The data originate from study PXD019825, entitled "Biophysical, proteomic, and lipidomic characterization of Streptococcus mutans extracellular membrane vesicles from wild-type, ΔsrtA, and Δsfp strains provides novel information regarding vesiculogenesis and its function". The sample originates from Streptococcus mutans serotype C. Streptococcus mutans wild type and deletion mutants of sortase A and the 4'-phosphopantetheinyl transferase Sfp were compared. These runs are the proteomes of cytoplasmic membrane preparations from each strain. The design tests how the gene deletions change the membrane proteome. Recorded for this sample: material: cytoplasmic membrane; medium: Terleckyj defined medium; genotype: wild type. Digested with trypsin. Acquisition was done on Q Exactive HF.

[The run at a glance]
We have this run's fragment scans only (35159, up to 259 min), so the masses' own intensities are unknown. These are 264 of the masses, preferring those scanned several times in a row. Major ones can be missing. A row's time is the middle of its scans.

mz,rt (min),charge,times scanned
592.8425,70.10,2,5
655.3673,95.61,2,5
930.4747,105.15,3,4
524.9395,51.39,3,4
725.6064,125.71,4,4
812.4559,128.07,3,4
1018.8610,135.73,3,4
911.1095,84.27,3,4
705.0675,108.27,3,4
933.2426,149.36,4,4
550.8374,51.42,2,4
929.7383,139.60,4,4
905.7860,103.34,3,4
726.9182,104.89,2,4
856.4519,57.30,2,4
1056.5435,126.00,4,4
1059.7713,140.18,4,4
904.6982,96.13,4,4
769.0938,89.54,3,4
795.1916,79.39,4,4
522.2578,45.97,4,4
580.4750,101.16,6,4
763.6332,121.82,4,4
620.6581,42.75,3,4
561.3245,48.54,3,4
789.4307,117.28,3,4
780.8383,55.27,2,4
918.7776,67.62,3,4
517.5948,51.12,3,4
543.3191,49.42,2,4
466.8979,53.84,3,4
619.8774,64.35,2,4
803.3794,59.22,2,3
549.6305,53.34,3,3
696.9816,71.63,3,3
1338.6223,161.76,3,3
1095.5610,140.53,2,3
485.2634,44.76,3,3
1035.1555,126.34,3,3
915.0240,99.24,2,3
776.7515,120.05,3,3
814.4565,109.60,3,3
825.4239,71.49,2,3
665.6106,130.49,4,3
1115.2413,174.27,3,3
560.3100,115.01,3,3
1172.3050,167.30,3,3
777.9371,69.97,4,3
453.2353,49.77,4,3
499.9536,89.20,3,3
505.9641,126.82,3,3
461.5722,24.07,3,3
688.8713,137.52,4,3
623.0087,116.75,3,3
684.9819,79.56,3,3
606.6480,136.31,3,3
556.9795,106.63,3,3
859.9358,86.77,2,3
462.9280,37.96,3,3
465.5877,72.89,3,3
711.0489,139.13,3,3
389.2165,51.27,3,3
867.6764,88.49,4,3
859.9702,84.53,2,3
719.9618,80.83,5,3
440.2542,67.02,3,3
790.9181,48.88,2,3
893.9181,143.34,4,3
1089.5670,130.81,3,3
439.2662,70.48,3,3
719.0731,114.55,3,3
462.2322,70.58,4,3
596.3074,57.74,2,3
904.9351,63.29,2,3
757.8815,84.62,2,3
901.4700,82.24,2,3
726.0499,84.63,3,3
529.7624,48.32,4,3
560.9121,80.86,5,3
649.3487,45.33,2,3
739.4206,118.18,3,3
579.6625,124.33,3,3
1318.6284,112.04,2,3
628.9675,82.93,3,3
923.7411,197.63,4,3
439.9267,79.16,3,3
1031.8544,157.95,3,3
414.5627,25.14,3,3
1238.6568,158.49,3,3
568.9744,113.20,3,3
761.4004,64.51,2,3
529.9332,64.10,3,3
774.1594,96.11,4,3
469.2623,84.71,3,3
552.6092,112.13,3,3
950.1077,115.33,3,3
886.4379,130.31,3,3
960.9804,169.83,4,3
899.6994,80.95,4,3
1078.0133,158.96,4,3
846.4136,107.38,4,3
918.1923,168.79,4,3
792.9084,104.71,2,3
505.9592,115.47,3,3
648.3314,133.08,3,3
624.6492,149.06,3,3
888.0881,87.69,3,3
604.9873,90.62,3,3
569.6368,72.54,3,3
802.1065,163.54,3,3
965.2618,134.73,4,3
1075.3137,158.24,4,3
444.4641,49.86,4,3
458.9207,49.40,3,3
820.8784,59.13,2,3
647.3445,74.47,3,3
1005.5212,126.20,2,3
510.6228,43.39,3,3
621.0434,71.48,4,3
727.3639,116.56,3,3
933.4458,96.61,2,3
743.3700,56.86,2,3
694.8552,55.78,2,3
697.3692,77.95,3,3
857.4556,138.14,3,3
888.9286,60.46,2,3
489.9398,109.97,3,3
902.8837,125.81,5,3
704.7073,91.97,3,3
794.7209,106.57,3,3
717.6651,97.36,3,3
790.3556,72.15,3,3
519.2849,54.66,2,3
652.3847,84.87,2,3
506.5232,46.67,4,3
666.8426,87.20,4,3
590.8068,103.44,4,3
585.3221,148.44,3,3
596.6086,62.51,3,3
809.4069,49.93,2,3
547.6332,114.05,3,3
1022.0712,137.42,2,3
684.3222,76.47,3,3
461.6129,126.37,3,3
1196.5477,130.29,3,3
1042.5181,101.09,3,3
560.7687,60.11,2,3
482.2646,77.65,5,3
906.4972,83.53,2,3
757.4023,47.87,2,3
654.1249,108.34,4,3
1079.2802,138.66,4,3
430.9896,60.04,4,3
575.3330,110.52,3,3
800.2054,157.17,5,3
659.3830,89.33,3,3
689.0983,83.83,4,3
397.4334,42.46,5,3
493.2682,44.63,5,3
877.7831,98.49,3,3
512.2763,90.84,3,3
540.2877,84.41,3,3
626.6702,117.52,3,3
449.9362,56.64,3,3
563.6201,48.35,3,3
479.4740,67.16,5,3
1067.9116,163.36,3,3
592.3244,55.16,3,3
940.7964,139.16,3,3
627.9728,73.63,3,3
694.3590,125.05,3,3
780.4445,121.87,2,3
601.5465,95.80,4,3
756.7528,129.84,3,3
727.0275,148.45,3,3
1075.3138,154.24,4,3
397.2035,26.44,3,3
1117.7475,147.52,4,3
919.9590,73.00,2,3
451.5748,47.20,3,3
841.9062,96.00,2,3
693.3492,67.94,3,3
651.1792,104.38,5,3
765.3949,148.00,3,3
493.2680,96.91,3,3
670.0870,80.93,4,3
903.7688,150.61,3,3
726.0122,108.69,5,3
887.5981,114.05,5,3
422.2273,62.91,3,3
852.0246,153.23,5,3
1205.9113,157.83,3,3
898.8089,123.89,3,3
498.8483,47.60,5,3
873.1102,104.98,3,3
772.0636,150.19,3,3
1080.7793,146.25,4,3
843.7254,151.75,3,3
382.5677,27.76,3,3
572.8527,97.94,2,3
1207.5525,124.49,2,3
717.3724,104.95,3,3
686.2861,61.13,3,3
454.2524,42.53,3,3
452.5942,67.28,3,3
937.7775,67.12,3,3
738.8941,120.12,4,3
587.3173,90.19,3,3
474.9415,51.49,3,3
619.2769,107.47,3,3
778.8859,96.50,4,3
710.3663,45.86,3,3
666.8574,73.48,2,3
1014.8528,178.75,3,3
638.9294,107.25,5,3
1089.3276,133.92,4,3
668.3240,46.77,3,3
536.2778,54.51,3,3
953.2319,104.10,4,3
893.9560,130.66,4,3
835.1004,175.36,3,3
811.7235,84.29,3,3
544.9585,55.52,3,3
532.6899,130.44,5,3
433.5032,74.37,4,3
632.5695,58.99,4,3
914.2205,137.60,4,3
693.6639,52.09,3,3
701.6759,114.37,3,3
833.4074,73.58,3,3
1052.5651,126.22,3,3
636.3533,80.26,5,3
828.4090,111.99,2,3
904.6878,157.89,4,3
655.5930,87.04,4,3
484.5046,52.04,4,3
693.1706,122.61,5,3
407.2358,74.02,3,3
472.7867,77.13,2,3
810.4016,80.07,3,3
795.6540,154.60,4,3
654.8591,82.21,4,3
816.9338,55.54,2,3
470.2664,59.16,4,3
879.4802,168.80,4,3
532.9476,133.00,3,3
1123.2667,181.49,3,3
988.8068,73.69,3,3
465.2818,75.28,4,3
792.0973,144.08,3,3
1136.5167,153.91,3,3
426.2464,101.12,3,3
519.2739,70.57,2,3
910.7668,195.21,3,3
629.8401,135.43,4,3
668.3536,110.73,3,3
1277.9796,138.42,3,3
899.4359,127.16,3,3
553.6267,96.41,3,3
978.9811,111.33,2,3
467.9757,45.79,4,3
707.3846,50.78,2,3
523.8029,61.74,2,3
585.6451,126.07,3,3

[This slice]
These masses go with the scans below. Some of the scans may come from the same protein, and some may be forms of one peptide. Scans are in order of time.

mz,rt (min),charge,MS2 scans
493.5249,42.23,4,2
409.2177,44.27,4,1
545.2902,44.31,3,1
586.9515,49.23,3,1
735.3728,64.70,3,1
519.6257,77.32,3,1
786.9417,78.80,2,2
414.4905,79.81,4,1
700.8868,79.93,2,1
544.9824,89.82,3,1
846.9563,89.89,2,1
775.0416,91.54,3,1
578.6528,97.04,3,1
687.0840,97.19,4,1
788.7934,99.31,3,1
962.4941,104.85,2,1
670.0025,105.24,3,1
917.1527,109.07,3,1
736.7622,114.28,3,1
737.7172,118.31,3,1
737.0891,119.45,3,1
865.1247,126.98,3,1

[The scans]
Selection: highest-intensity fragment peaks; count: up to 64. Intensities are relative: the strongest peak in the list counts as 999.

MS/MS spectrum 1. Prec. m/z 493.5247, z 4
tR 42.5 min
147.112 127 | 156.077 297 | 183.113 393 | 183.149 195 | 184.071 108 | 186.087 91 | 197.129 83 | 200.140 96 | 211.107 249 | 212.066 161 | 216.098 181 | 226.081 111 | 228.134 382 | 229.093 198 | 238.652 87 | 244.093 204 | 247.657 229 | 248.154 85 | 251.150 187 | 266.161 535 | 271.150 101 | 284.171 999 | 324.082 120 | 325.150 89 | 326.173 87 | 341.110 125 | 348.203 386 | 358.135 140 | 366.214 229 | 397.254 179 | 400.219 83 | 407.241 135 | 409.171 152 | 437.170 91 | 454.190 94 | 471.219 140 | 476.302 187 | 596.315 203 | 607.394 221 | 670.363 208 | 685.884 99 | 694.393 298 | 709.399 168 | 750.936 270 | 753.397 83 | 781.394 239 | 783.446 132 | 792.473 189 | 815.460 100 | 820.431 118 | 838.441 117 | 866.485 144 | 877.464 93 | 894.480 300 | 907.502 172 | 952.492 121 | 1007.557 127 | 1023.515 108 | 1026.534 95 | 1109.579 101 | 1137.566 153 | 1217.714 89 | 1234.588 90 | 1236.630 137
Assignment: not identified

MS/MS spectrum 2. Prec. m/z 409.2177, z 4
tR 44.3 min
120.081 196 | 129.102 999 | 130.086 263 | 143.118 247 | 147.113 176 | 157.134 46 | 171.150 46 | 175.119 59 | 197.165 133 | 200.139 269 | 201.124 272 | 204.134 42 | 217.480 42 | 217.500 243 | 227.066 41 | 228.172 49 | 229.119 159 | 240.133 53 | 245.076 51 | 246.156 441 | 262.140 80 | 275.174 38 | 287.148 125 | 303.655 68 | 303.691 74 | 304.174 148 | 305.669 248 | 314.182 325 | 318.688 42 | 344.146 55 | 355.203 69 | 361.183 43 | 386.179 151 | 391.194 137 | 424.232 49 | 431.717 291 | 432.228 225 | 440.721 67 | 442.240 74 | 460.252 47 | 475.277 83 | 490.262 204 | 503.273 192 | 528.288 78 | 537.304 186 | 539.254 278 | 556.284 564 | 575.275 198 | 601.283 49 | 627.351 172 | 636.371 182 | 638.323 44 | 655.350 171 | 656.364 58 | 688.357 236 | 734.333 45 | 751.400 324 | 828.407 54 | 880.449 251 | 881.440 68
Assignment: GLRDNVVEDVKFDK
How sure: 99%
Marked peaks: 120.08 = F immonium, 129.10 = y1-H2O, 130.09 = y1-NH3, 143.12 = a2, 147.11 = y1, 262.14 = y2, 318.69 = y5++, 344.15 = int(VED), 386.18 = int(RDN), 391.19 = y3-H2O, 424.23 = b4-H2O, 431.72 = y7-H2O++, 440.72 = y7++, 442.24 = b4, 490.26 = y8++, 528.29 = a5, 537.30 = y4, 539.25 = b5-NH3, 556.28 = b5, 636.37 = y5, 638.32 = b6-NH3, 655.35 = b6, 751.40 = y6, 880.45 = y7

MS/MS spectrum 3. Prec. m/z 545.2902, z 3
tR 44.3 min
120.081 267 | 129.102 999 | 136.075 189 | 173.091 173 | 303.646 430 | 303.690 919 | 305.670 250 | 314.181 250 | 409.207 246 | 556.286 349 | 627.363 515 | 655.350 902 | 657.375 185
Assignment: GLRDNVVEDVKFDK
How sure: 60%
Marked peaks: 120.08 = F immonium, 129.10 = y1-H2O, 409.21 = y3, 556.29 = b5, 655.35 = b6

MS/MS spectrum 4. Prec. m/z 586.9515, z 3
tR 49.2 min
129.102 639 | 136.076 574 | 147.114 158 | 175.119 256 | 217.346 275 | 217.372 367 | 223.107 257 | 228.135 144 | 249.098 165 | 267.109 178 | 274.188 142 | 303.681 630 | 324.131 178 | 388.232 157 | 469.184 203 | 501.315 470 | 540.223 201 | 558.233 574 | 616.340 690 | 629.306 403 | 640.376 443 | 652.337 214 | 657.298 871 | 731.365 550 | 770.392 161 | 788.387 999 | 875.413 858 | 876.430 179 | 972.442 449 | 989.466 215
Assignment: EHGYAVLNSGDDLNVR
How sure: 99%
Marked peaks: 136.08 = Y immonium, 175.12 = y1, 228.14 = int(LN), 249.10 = b2-H2O, 267.11 = b2, 274.19 = y2, 324.13 = b3, 388.23 = y3, 469.18 = b4-H2O, 501.32 = y4, 540.22 = b5-H2O, 558.23 = b5, 616.34 = y5, 629.31 = a6, 657.30 = b6, 731.37 = y6, 770.39 = b7, 788.39 = y7, 875.41 = y8, 972.44 = y9-NH3, 989.47 = y9

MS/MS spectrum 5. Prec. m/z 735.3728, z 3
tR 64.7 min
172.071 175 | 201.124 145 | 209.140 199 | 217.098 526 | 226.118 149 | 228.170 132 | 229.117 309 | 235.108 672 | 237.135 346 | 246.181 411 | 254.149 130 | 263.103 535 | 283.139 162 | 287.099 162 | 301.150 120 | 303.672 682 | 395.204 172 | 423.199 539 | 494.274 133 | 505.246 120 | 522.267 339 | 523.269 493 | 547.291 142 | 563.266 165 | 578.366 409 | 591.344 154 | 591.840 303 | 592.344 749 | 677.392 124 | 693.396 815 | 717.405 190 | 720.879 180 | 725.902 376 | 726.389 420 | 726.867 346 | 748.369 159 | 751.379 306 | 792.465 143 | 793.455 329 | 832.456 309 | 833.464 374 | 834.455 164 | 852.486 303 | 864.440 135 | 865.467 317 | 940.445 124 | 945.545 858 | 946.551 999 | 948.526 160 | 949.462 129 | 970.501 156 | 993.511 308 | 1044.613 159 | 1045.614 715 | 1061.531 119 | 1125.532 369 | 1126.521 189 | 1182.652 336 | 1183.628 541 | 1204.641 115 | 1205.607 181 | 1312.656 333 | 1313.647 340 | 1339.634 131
Assignment: EAANGPVLIDVPM[Oxidation]DYKDNVK
How sure: 60%
Marked peaks: 228.17 = y2-H2O, 246.18 = y2, 563.27 = y9++, 726.87 = y12++, 865.47 = b9, 993.51 = y18-H2O++, 1061.53 = y9-CH4SO, 1125.53 = y9, 1339.63 = y11

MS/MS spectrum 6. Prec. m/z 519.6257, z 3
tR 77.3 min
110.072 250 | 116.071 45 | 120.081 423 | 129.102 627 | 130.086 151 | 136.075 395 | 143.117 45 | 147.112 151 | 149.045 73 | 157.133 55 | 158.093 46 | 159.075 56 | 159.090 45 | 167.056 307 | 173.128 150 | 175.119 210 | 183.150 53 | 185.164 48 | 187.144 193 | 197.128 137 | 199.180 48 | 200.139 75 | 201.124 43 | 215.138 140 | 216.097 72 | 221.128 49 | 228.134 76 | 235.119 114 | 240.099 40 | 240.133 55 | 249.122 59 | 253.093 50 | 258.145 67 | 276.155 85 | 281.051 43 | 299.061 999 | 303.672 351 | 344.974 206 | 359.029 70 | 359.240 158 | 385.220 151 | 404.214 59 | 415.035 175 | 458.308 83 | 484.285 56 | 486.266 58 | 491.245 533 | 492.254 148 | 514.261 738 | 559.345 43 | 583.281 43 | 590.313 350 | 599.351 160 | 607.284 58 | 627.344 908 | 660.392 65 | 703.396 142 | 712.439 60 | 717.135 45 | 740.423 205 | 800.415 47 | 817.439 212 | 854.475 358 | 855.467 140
Assignment: RLDEIINLVSQEK
How sure: 99%
Marked peaks: 129.10 = y1-H2O, 130.09 = y1-NH3, 147.11 = y1, 249.12 = b4-NH3++, 258.15 = y2-H2O, 276.16 = y2, 385.22 = b3, 404.21 = y3, 484.29 = b8++, 486.27 = a4, 491.25 = y4, 514.26 = b4, 590.31 = y5, 599.35 = a5, 627.34 = b5, 703.40 = y6, 712.44 = a6, 740.42 = b6, 800.42 = y7-NH3, 817.44 = y7, 854.48 = b7

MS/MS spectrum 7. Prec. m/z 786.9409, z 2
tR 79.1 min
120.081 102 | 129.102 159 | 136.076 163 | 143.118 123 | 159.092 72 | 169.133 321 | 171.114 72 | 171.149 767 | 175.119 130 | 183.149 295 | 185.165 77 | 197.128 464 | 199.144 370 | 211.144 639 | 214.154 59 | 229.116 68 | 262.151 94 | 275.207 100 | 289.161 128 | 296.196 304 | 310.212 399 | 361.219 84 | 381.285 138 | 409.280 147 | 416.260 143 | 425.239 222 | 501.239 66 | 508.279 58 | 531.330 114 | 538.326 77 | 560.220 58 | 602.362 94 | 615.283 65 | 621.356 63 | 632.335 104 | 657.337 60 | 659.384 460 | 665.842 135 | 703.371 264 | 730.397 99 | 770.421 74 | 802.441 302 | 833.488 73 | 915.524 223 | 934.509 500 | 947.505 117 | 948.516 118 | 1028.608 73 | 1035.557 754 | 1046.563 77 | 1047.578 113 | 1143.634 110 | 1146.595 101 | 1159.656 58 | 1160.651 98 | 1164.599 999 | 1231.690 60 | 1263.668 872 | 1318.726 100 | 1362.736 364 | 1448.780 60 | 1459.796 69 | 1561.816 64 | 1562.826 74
Assignment: LPVVETFQGAGIVSR
How sure: 99%
Marked peaks: 120.08 = F immonium, 143.12 = int(GI-CO), 169.13 = int(PV-CO), 171.11 = int(GI), 171.15 = int(VV-CO), 175.12 = y1, 183.15 = a2, 197.13 = int(PV), 199.14 = int(VV), 211.14 = b2, 229.12 = int(VE), 262.15 = y2, 296.20 = int(PVV), 310.21 = b3, 361.22 = y3, 381.29 = a4, 409.28 = b4, 425.24 = int(PVVE), 531.33 = y5, 538.33 = b5, 602.36 = y6, 621.36 = b6-H2O, 632.34 = y12++, 659.38 = y7, 730.40 = y14++, 770.42 = y8-NH3, 934.51 = y9, 1035.56 = y10, 1146.60 = y11-H2O, 1164.60 = y11, 1263.67 = y12, 1362.74 = y13, 1459.80 = y14

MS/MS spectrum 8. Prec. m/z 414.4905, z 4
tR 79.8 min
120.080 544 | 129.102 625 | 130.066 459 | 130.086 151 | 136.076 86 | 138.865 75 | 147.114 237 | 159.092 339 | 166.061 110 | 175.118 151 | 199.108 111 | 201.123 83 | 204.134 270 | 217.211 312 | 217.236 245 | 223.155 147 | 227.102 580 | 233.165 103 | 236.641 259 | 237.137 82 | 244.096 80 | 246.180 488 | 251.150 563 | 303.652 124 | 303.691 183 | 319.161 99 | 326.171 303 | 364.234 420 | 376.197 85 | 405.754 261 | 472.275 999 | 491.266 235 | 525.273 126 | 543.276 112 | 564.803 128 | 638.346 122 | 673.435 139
Assignment: LHLPIVHIIWNDGK
How sure: 99%
Marked peaks: 129.10 = y1-H2O, 130.09 = y1-NH3, 147.11 = y1, 159.09 = W immonium, 204.13 = y2, 223.16 = a2, 251.15 = b2, 319.16 = y3, 364.23 = b3, 405.75 = b7++, 673.44 = b6

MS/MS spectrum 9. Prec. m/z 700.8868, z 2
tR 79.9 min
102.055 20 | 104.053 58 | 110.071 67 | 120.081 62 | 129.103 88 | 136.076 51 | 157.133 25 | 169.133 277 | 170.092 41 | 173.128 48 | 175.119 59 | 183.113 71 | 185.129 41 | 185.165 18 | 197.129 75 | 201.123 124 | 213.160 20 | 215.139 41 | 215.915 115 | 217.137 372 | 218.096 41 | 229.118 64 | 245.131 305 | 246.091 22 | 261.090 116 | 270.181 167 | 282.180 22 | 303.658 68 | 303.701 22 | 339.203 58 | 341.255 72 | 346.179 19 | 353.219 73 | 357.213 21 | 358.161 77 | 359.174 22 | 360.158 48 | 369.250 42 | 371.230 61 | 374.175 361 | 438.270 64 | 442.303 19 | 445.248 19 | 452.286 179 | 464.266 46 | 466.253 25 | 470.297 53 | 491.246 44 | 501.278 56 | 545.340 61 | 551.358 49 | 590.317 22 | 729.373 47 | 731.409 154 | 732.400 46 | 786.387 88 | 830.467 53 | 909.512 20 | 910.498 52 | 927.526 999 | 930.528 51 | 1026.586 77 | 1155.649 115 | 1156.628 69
Against scan 6, this peptide measures about 156.10 Da lighter. Recurring here: that scan's y4 and y5. Shifted by that mass: that scan's b3 to 229.12 (b2 here), b4 to 358.16 (b3 here).
Assignment: LDEIINLVSQEK
How sure: 90%
Marked peaks: 102.06 = E immonium, 129.10 = y1-H2O, 201.12 = a2, 229.12 = b2, 358.16 = b3, 491.25 = y4, 590.32 = y5, 930.53 = y8, 1026.59 = y9-NH3

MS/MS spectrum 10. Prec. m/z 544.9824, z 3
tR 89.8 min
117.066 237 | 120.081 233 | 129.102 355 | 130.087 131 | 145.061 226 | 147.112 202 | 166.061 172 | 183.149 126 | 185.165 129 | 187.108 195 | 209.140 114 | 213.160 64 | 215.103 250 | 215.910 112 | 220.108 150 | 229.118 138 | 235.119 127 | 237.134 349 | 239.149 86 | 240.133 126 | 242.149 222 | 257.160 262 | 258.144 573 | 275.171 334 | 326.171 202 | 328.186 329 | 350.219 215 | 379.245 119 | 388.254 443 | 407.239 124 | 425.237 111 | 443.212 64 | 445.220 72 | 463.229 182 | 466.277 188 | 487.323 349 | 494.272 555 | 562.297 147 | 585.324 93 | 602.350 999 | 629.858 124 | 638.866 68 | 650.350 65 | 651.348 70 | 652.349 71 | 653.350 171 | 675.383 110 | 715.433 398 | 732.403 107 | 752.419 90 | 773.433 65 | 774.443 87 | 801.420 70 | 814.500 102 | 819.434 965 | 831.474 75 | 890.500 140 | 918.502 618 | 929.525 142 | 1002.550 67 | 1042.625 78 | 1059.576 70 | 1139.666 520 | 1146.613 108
Assignment: SGLVHPLDVIDVLQK
How sure: 99%
Marked peaks: 117.07 = a2, 129.10 = y1-H2O, 130.09 = y1-NH3, 145.06 = b2, 147.11 = y1, 185.17 = int(LV-CO), 187.11 = int(DV-CO), 209.14 = int(VH-CO), 213.16 = int(LV), 215.10 = int(DV), 229.12 = int(LD), 235.12 = int(HP), 237.13 = int(VH), 240.13 = b3-H2O, 242.15 = int(LQ), 257.16 = y2-H2O, 258.14 = b3, 275.17 = y2, 326.17 = int(PLD), 328.19 = int(LDV), 350.22 = int(LVH), 388.25 = y3, 407.24 = int(GLVH), 425.24 = int(PLDV), 443.21 = int(DVID), 463.23 = int(HPLD), 466.28 = a5, 487.32 = y4, 494.27 = b5, 585.32 = y5-NH3, 602.35 = y5, 629.86 = y11-H2O++, 638.87 = y11++, 653.35 = int(PLDVID), 715.43 = y6, 801.42 = b8-H2O, 814.50 = y7, 819.43 = b8, 918.50 = b9, 929.53 = y8, 1139.67 = y10, 1146.61 = b11

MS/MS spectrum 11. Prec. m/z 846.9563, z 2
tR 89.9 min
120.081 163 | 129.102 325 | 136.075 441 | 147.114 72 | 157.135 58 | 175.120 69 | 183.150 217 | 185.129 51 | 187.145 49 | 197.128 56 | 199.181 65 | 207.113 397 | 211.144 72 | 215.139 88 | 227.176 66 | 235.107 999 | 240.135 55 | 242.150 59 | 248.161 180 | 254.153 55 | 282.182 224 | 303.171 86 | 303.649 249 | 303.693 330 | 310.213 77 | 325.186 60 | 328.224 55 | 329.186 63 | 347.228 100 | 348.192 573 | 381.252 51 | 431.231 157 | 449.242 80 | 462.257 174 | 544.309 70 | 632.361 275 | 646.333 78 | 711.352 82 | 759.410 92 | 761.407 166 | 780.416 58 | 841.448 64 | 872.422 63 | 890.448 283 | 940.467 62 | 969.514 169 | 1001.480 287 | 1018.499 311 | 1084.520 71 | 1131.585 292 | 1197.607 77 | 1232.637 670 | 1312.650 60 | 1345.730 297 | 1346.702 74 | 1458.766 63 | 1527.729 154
Assignment: YALLTLQEEGLDVTK
How sure: 99%
Marked peaks: 129.10 = y1-H2O, 136.08 = Y immonium, 147.11 = y1, 157.14 = int(AL-CO), 185.13 = int(AL), 187.15 = int(LT-CO), 197.13 = int(LT-H2O), 199.18 = int(LL-CO), 207.11 = a2, 215.14 = int(LT), 227.18 = int(LL), 235.11 = b2, 242.15 = int(LQ), 248.16 = y2, 310.21 = int(LLT-H2O), 328.22 = int(LLT), 347.23 = y3, 348.19 = b3, 462.26 = y4, 544.31 = b5-H2O, 632.36 = y6, 761.41 = y7, 872.42 = y8-H2O, 890.45 = y8, 1001.48 = y9-NH3, 1018.50 = y9, 1131.59 = y10, 1232.64 = y11, 1345.73 = y12, 1346.70 = b12

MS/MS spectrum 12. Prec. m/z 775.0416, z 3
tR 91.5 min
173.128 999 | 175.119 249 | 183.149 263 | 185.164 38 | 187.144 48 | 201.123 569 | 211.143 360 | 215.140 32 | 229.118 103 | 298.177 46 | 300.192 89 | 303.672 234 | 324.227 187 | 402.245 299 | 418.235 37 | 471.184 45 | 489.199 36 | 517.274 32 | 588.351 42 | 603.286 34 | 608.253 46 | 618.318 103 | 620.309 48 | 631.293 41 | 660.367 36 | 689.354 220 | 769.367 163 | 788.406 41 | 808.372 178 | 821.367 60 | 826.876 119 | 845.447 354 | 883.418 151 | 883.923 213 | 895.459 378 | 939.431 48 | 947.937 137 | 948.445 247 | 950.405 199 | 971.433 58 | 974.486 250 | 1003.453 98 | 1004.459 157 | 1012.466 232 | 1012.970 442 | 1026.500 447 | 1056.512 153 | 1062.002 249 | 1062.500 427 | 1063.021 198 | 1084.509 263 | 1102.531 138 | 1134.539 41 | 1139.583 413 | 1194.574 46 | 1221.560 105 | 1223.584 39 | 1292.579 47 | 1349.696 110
Assignment: unidentified

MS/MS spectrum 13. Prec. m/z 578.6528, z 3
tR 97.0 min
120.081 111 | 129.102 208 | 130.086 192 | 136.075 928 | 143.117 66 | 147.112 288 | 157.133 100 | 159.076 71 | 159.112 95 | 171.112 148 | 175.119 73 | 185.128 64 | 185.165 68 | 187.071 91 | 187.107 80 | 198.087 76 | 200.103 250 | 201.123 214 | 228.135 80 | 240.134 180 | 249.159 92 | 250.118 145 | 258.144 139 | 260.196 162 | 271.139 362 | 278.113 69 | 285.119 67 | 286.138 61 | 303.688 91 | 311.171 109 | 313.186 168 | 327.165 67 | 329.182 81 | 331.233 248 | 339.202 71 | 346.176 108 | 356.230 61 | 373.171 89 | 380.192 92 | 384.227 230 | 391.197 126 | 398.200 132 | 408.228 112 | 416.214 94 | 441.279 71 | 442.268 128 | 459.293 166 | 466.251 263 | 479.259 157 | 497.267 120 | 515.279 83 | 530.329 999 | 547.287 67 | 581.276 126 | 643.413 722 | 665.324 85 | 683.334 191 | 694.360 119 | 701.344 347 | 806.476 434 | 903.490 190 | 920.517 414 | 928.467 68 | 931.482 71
Assignment: LGSASVADINYLAQAIK
How sure: 99%
Marked peaks: 129.10 = y1-H2O, 130.09 = y1-NH3, 136.08 = Y immonium, 143.12 = a2, 147.11 = y1, 157.13 = int(LA-CO), 159.08 = int(SA), 159.11 = int(SV-CO), 171.11 = b2, 185.13 = int(LA), 187.07 = int(AD), 187.11 = int(SV), 200.10 = int(AQ), 228.14 = int(IN), 240.13 = b3-H2O, 250.12 = int(NY-CO), 258.14 = b3, 260.20 = y2, 271.14 = int(AQA), 278.11 = int(NY), 286.14 = int(VAD), 311.17 = b4-H2O, 313.19 = int(LAQ), 329.18 = b4, 331.23 = y3, 373.17 = int(SVAD), 391.20 = int(INY), 398.20 = b5-H2O, 416.21 = b5, 441.28 = y4-H2O, 442.27 = y4-NH3, 459.29 = y4, 497.27 = b6-H2O, 515.28 = b6, 530.33 = y5, 643.41 = y6, 683.33 = b8-H2O, 701.34 = b8, 806.48 = y7, 903.49 = y8-NH3, 920.52 = y8, 928.47 = b10

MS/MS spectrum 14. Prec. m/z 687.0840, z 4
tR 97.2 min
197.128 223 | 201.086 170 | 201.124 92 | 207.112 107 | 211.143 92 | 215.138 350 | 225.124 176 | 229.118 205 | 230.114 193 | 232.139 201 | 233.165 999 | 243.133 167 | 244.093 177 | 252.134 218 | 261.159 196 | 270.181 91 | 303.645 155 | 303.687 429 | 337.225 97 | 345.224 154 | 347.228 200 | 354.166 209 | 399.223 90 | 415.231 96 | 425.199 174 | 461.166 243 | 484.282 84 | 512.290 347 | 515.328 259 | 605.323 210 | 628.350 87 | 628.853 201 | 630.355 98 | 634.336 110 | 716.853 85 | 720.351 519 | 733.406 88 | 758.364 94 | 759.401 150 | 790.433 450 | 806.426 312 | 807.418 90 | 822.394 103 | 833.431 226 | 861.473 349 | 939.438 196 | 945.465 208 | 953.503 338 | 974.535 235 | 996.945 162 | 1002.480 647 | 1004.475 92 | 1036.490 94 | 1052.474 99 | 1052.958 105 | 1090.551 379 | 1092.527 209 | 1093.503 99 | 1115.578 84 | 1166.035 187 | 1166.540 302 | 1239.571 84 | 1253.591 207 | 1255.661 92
Assignment: FIGPPLQDSFENFYHFSKEDSLK
How sure: 90%
Marked peaks: 233.17 = a2, 252.13 = int(GPP), 261.16 = b2, 347.23 = y3, 415.23 = b4, 512.29 = b5, 806.43 = y7, 822.39 = y13++, 939.44 = y15++, 953.50 = y8, 996.95 = y16++, 1052.47 = y17-NH3++, 1090.55 = y9, 1166.04 = y19++, 1166.54 = y19++ isotope

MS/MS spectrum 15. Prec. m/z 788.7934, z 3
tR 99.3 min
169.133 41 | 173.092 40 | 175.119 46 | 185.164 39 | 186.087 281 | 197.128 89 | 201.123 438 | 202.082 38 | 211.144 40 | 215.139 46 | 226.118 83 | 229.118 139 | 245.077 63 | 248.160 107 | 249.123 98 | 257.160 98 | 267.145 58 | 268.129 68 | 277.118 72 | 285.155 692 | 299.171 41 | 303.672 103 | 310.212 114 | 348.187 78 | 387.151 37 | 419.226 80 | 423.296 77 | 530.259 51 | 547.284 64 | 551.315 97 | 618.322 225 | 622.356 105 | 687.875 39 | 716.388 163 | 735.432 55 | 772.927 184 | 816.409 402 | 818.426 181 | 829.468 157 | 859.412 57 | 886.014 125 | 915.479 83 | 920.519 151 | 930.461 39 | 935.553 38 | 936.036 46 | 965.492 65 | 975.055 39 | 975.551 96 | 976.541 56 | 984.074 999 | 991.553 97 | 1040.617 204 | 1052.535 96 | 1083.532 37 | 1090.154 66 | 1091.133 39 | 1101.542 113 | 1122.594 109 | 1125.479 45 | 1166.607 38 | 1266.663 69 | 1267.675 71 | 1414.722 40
Assignment: NAVLPVLLLGNGASTAAVTASIRR
How sure: 90%
Marked peaks: 169.13 = int(PV-CO), 173.09 = int(TA), 175.12 = y1, 186.09 = b2, 197.13 = int(PV), 201.12 = int(VT), 211.14 = int(LP), 257.16 = a3, 267.15 = b3-H2O, 268.13 = b3-NH3, 285.16 = b3, 310.21 = int(VLP), 423.30 = int(LPVL), 687.88 = y14++, 716.39 = y15++, 772.93 = y16++, 829.47 = y17++, 886.01 = y18++, 935.55 = y19++, 975.55 = y20-NH3++, 984.07 = y20++, 1040.62 = y21++, 1090.15 = y22++
Probable second peptide in the scan: DIFENSDYITIHVPLNDETK (3+), giving 229.12 = b2, 248.16 = y2, 816.41 = y7, 915.48 = y8, 1052.54 = y9, 1266.66 = y11

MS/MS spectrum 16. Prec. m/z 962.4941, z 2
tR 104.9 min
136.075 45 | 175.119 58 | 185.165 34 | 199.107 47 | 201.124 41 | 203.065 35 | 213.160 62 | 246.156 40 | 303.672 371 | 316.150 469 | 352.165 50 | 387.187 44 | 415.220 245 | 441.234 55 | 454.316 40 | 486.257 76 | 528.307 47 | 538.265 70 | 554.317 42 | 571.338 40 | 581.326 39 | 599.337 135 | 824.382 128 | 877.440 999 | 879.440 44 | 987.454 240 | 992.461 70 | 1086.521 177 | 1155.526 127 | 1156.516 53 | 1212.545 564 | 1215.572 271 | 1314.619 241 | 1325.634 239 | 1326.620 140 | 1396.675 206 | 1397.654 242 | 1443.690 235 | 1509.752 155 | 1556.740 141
Assignment: SDLVIAIGYDPIEYEAR
How sure: 90%
Marked peaks: 136.08 = Y immonium, 175.12 = y1, 185.17 = int(LV-CO), 203.07 = b2, 213.16 = int(LV), 246.16 = y2, 316.15 = b3, 415.22 = b4, 528.31 = b5, 538.27 = y4, 581.33 = b6-H2O, 599.34 = b6, 877.44 = y7, 992.46 = y8, 1155.53 = y9, 1212.55 = y10, 1325.63 = y11, 1396.68 = y12, 1509.75 = y13

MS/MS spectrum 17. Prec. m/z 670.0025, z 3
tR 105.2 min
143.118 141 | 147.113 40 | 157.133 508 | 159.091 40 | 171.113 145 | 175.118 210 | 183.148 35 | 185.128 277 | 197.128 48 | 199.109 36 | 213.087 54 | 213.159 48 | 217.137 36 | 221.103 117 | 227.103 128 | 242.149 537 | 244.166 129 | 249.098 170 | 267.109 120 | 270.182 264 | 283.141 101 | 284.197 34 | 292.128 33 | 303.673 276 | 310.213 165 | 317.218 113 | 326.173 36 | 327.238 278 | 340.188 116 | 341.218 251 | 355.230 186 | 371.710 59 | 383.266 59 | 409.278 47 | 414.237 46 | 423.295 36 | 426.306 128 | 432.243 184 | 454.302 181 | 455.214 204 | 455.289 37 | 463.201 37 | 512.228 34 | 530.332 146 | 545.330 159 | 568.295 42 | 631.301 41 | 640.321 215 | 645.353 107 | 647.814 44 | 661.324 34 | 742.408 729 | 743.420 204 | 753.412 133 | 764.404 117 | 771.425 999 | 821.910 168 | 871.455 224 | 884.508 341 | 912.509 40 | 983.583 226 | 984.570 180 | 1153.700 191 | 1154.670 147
Assignment: GLYENEVYQGIPDLLER
How sure: 90%
Marked peaks: 143.12 = a2, 171.11 = b2, 175.12 = y1, 371.71 = y6++, 530.33 = y4, 645.35 = y5, 742.41 = y6, 764.40 = y13-H2O++, 912.51 = y8

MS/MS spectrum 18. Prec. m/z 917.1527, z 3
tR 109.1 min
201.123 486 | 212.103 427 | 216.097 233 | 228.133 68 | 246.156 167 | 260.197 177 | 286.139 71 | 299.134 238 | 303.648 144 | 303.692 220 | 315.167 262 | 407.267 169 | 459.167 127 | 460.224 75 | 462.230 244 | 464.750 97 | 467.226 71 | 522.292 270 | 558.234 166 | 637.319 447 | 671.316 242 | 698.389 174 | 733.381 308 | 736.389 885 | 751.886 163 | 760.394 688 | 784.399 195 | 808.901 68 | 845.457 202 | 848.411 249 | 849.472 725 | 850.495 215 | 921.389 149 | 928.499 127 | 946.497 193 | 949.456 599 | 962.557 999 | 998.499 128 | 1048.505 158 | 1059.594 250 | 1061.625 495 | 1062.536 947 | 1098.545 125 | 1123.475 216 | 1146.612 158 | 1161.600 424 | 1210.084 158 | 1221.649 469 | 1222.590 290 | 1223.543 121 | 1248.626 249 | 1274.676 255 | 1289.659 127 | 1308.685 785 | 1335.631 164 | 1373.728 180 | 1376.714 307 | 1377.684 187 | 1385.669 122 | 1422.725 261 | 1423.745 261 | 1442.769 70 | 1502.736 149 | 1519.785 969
Assignment: RSLVNQFTLSQVSQVITDSAISEAR
How sure: 99%
Marked peaks: 246.16 = y2, 315.17 = y6-NH3++, 462.23 = y4, 464.75 = b8-H2O++, 698.39 = b6, 733.38 = y7, 845.46 = b7, 848.41 = y8, 928.50 = b8-H2O, 946.50 = b8, 949.46 = y9, 1059.59 = b9, 1062.54 = y10, 1146.61 = b10, 1161.60 = y11, 1274.68 = b11, 1289.66 = y12, 1373.73 = b12, 1376.71 = y13, 1442.77 = b13-H2O
Probable second peptide in the scan: SLNPNSC[Carbamidomethyl]VLIVDDFLK (2+), giving 201.12 = b2, 260.20 = y2, 522.29 = y4, 637.32 = y5, 1221.65 = y10, 1308.69 = y11, 1422.73 = y12

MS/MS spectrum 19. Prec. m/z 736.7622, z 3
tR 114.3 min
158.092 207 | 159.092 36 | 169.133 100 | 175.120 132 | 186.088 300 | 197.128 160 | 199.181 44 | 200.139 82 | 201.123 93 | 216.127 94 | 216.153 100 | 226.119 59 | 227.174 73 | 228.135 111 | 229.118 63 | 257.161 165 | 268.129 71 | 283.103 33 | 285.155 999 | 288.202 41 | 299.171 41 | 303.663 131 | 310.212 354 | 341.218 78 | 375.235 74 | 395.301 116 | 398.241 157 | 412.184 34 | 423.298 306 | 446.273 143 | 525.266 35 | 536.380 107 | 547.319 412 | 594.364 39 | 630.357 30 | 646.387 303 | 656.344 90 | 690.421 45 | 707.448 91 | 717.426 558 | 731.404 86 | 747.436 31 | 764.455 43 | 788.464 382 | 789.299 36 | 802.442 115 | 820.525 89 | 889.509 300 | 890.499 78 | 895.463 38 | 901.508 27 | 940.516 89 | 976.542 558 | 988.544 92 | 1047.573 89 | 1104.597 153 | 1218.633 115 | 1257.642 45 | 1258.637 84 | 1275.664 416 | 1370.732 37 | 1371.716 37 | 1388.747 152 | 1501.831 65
Against scan 15, this peptide measures about 156.09 Da lighter. The peaks in common include scan 15's b2, b3 and y1.
Assignment: NAVLPVLLLGNGASTAAVTASIR
How sure: 99%
Marked peaks: 158.09 = a2, 169.13 = int(PV-CO), 175.12 = y1, 186.09 = b2, 197.13 = int(PV), 199.18 = int(LL-CO), 201.12 = int(VT), 227.17 = int(LL), 257.16 = a3, 268.13 = b3-NH3, 285.16 = b3, 288.20 = y2, 310.21 = int(VLP), 375.24 = y3, 398.24 = b4, 423.30 = int(LPVL), 446.27 = y4, 536.38 = int(PVLLL), 547.32 = y5, 594.36 = b6, 646.39 = y6, 690.42 = b7-NH3, 707.45 = b7, 717.43 = y7, 788.46 = y8, 820.53 = b8, 889.51 = y9, 976.54 = y10, 1047.57 = y11, 1104.60 = y12, 1218.63 = y13, 1257.64 = y14-H2O, 1258.64 = y14-NH3, 1275.66 = y14, 1370.73 = y15-H2O, 1371.72 = y15-NH3, 1388.75 = y15, 1501.83 = y16

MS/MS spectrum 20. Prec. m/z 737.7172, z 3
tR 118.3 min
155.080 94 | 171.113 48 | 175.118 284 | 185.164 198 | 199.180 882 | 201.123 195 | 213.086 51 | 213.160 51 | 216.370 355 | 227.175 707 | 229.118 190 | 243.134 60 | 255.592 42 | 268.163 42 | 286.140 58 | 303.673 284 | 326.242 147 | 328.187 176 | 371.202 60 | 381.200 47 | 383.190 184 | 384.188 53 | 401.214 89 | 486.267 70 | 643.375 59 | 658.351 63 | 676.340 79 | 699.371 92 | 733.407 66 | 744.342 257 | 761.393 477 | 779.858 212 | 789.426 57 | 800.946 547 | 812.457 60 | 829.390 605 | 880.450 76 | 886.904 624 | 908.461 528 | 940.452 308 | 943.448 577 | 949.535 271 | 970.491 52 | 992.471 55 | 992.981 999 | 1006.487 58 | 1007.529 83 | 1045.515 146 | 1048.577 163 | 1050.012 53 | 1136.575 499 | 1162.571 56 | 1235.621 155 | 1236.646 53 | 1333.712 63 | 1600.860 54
Assignment: IIVIDVAPAEIDTYFQPER and a sodium ion in place of a proton (+21.982 Da), position not fixed by the fragments
How sure: 90%
Marked peaks: 171.11 = int(VA), 175.12 = y1, 185.16 = int(IV-CO), 199.18 = a2, 201.12 = int(ID-CO), 213.16 = int(IV), 227.18 = b2, 229.12 = int(ID), 268.16 = int(VAP), 286.14 = int(DVA), 326.24 = b3, 328.19 = int(VID), 383.19 = int(DVAP), 384.19 = y3-NH3, 401.21 = y3, 676.34 = y5, 744.34 = y12++, 779.86 = y13++, 829.39 = y14++, 886.90 = y15++, 940.45 = y7, 943.45 = y16++, 992.98 = y17++

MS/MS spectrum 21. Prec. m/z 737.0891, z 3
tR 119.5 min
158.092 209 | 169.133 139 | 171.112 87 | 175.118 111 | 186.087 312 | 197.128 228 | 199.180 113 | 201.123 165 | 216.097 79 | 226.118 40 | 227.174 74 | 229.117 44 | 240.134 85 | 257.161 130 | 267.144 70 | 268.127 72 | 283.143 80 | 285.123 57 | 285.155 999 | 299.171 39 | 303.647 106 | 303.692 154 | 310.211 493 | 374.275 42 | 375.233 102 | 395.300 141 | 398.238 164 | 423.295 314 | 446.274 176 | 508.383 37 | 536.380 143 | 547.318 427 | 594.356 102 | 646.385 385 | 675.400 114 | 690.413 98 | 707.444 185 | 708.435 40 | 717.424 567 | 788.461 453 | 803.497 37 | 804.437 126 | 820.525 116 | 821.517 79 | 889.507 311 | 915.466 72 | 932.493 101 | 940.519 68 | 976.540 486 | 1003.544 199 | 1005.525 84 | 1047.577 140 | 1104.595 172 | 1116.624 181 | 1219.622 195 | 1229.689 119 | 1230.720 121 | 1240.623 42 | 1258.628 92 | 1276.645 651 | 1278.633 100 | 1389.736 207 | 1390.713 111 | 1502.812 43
Against scan 19, this peptide measures about 0.98 Da heavier. The peaks in common include that scan's y5, y6, y7, y8, y9, y10, y11 and y12. Shifted by that mass: that scan's y13 to 1219.62, y14 to 1276.65, y15 to 1389.74, y16 to 1502.81.
Assignment: NAVLPVLLLGN[Deamidated]GASTAAVTASIR
How sure: 99%
Marked peaks: 158.09 = a2, 169.13 = int(PV-CO), 171.11 = int(AV), 175.12 = y1, 186.09 = b2, 197.13 = int(PV), 199.18 = int(LL-CO), 201.12 = int(VT), 216.10 = int(GAS), 227.17 = int(LL), 257.16 = a3, 267.14 = b3-H2O, 268.13 = b3-NH3, 285.16 = b3, 310.21 = int(VLP), 375.23 = y3, 398.24 = b4, 423.30 = int(LPVL), 446.27 = y4, 536.38 = int(PVLLL), 547.32 = y5, 594.36 = b6, 646.39 = y6, 690.41 = b7-NH3, 707.44 = b7, 717.42 = y7, 788.46 = y8, 803.50 = b8-NH3, 820.53 = b8, 889.51 = y9, 976.54 = y10, 1047.58 = y11, 1104.60 = y12, 1219.62 = y13, 1258.63 = y14-H2O, 1276.65 = y14, 1389.74 = y15, 1502.81 = y16

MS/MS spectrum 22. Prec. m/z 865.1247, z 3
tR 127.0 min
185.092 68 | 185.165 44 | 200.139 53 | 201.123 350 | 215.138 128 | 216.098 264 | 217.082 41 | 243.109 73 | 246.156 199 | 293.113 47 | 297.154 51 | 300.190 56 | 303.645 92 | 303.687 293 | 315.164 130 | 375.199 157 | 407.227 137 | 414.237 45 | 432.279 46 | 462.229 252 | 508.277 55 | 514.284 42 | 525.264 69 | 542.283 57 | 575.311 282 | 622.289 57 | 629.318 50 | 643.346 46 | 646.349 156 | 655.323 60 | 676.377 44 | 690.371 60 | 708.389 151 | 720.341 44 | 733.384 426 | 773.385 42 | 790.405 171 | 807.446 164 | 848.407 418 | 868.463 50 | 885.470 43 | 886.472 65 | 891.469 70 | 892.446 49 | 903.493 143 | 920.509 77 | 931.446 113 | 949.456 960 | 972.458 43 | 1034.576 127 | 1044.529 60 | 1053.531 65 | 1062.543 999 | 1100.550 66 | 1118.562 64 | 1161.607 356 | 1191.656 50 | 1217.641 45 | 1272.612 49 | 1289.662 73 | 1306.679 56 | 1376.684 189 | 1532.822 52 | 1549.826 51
Compared with scan 18, this peptide measures about 156.08 Da lighter. Shared peaks include that scan's y4, y7, y8, y9, y10, y11, y12 and y13. Shifted by that mass: that scan's b8 to 790.41 (b7 here), b9 to 903.49 (b8 here), b12 to 1217.64 (b11 here).
Assignment: SLVNQFTLSQVSQVITDSAISEAR
How sure: 99%
Marked peaks: 201.12 = b2, 215.14 = int(TL), 216.10 = int(SQ), 217.08 = int(TD), 243.11 = int(NQ), 246.16 = y2, 300.19 = b3, 315.16 = y6-NH3++, 375.20 = y3, 414.24 = b4, 462.23 = y4, 525.26 = b5-NH3, 542.28 = b5, 575.31 = y5, 629.32 = y6-NH3, 646.35 = y6, 733.38 = y7, 773.39 = b7-NH3, 790.41 = b7, 848.41 = y8, 885.47 = b8-H2O, 886.47 = b8-NH3, 903.49 = b8, 931.45 = y9-H2O, 949.46 = y9, 1044.53 = y10-H2O, 1062.54 = y10, 1161.61 = y11, 1217.64 = b11, 1289.66 = y12, 1376.68 = y13

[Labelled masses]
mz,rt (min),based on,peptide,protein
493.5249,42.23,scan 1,unknown,-
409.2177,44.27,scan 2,GLRDNVVEDVKFDK,alsS
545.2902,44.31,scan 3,GLRDNVVEDVKFDK (uncertain),"alsS, if the peptide is right"
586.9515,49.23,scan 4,EHGYAVLNSGDDLNVR,Lactose phosphotransferase system repressor (A0AAX1K0S1)
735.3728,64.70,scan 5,EAANGPVLIDVPM[Oxidation]DYKDNVK (uncertain),"alsS, if the peptide is right"
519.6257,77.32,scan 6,RLDEIINLVSQEK,Lactose phosphotransferase system repressor (A0AAX1K0S1)
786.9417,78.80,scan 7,LPVVETFQGAGIVSR,alsS
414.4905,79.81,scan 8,LHLPIVHIIWNDGK,alsS
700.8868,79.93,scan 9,LDEIINLVSQEK,Lactose phosphotransferase system repressor (A0AAX1K0S1)
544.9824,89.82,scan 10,SGLVHPLDVIDVLQK,alsS
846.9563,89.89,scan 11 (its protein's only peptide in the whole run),YALLTLQEEGLDVTK,Transporter (A0AAX1K115) (rests on one peptide)
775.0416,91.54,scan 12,unknown,-
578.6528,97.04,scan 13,LGSASVADINYLAQAIK,alsS
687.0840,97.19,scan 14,FIGPPLQDSFENFYHFSKEDSLK,HAD family hydrolase (A0AAX1K3C6)
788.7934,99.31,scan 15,NAVLPVLLLGNGASTAAVTASIRR,alsS
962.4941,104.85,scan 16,SDLVIAIGYDPIEYEAR,alsS
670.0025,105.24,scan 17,GLYENEVYQGIPDLLER,HAD family hydrolase (A0AAX1K3C6)
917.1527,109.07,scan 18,RSLVNQFTLSQVSQVITDSAISEAR,Lactose phosphotransferase system repressor (A0AAX1K0S1)
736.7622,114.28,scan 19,NAVLPVLLLGNGASTAAVTASIR,alsS
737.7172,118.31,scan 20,IIVIDVAPAEIDTYFQPER with a sodium ion in place of a proton (+21.982 Da) (unlocalised),alsS
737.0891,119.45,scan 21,NAVLPVLLLGN[Deamidated]GASTAAVTASIR,alsS
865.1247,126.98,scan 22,SLVNQFTLSQVSQVITDSAISEAR,Lactose phosphotransferase system repressor (A0AAX1K0S1)

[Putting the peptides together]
- Scans 2, 7, 8, 10, 13, 15, 16, 19, 20 and 21: 9 peptides of Alpha-acetolactate synthase (alsS, Q8DTA6). These scans cover residues 186-226, 233-247, 273-289, 299-317, 349-362, 366-380 and 461-474 of its 559 residues. Scans 3 and 5 may belong here too.
- Scans 4, 6, 9, 18 and 22: 5 peptides of Lactose phosphotransferase system repressor (IGS65_005465, A0AAX1K0S1). These scans cover residues 3-15, 49-64 and 209-233 of its 248 residues.
- Scans 14 and 17: 2 peptides of HAD family hydrolase (IGS65_002060, A0AAX1K3C6). These scans cover residues 44-66 and 79-95 of its 214 residues.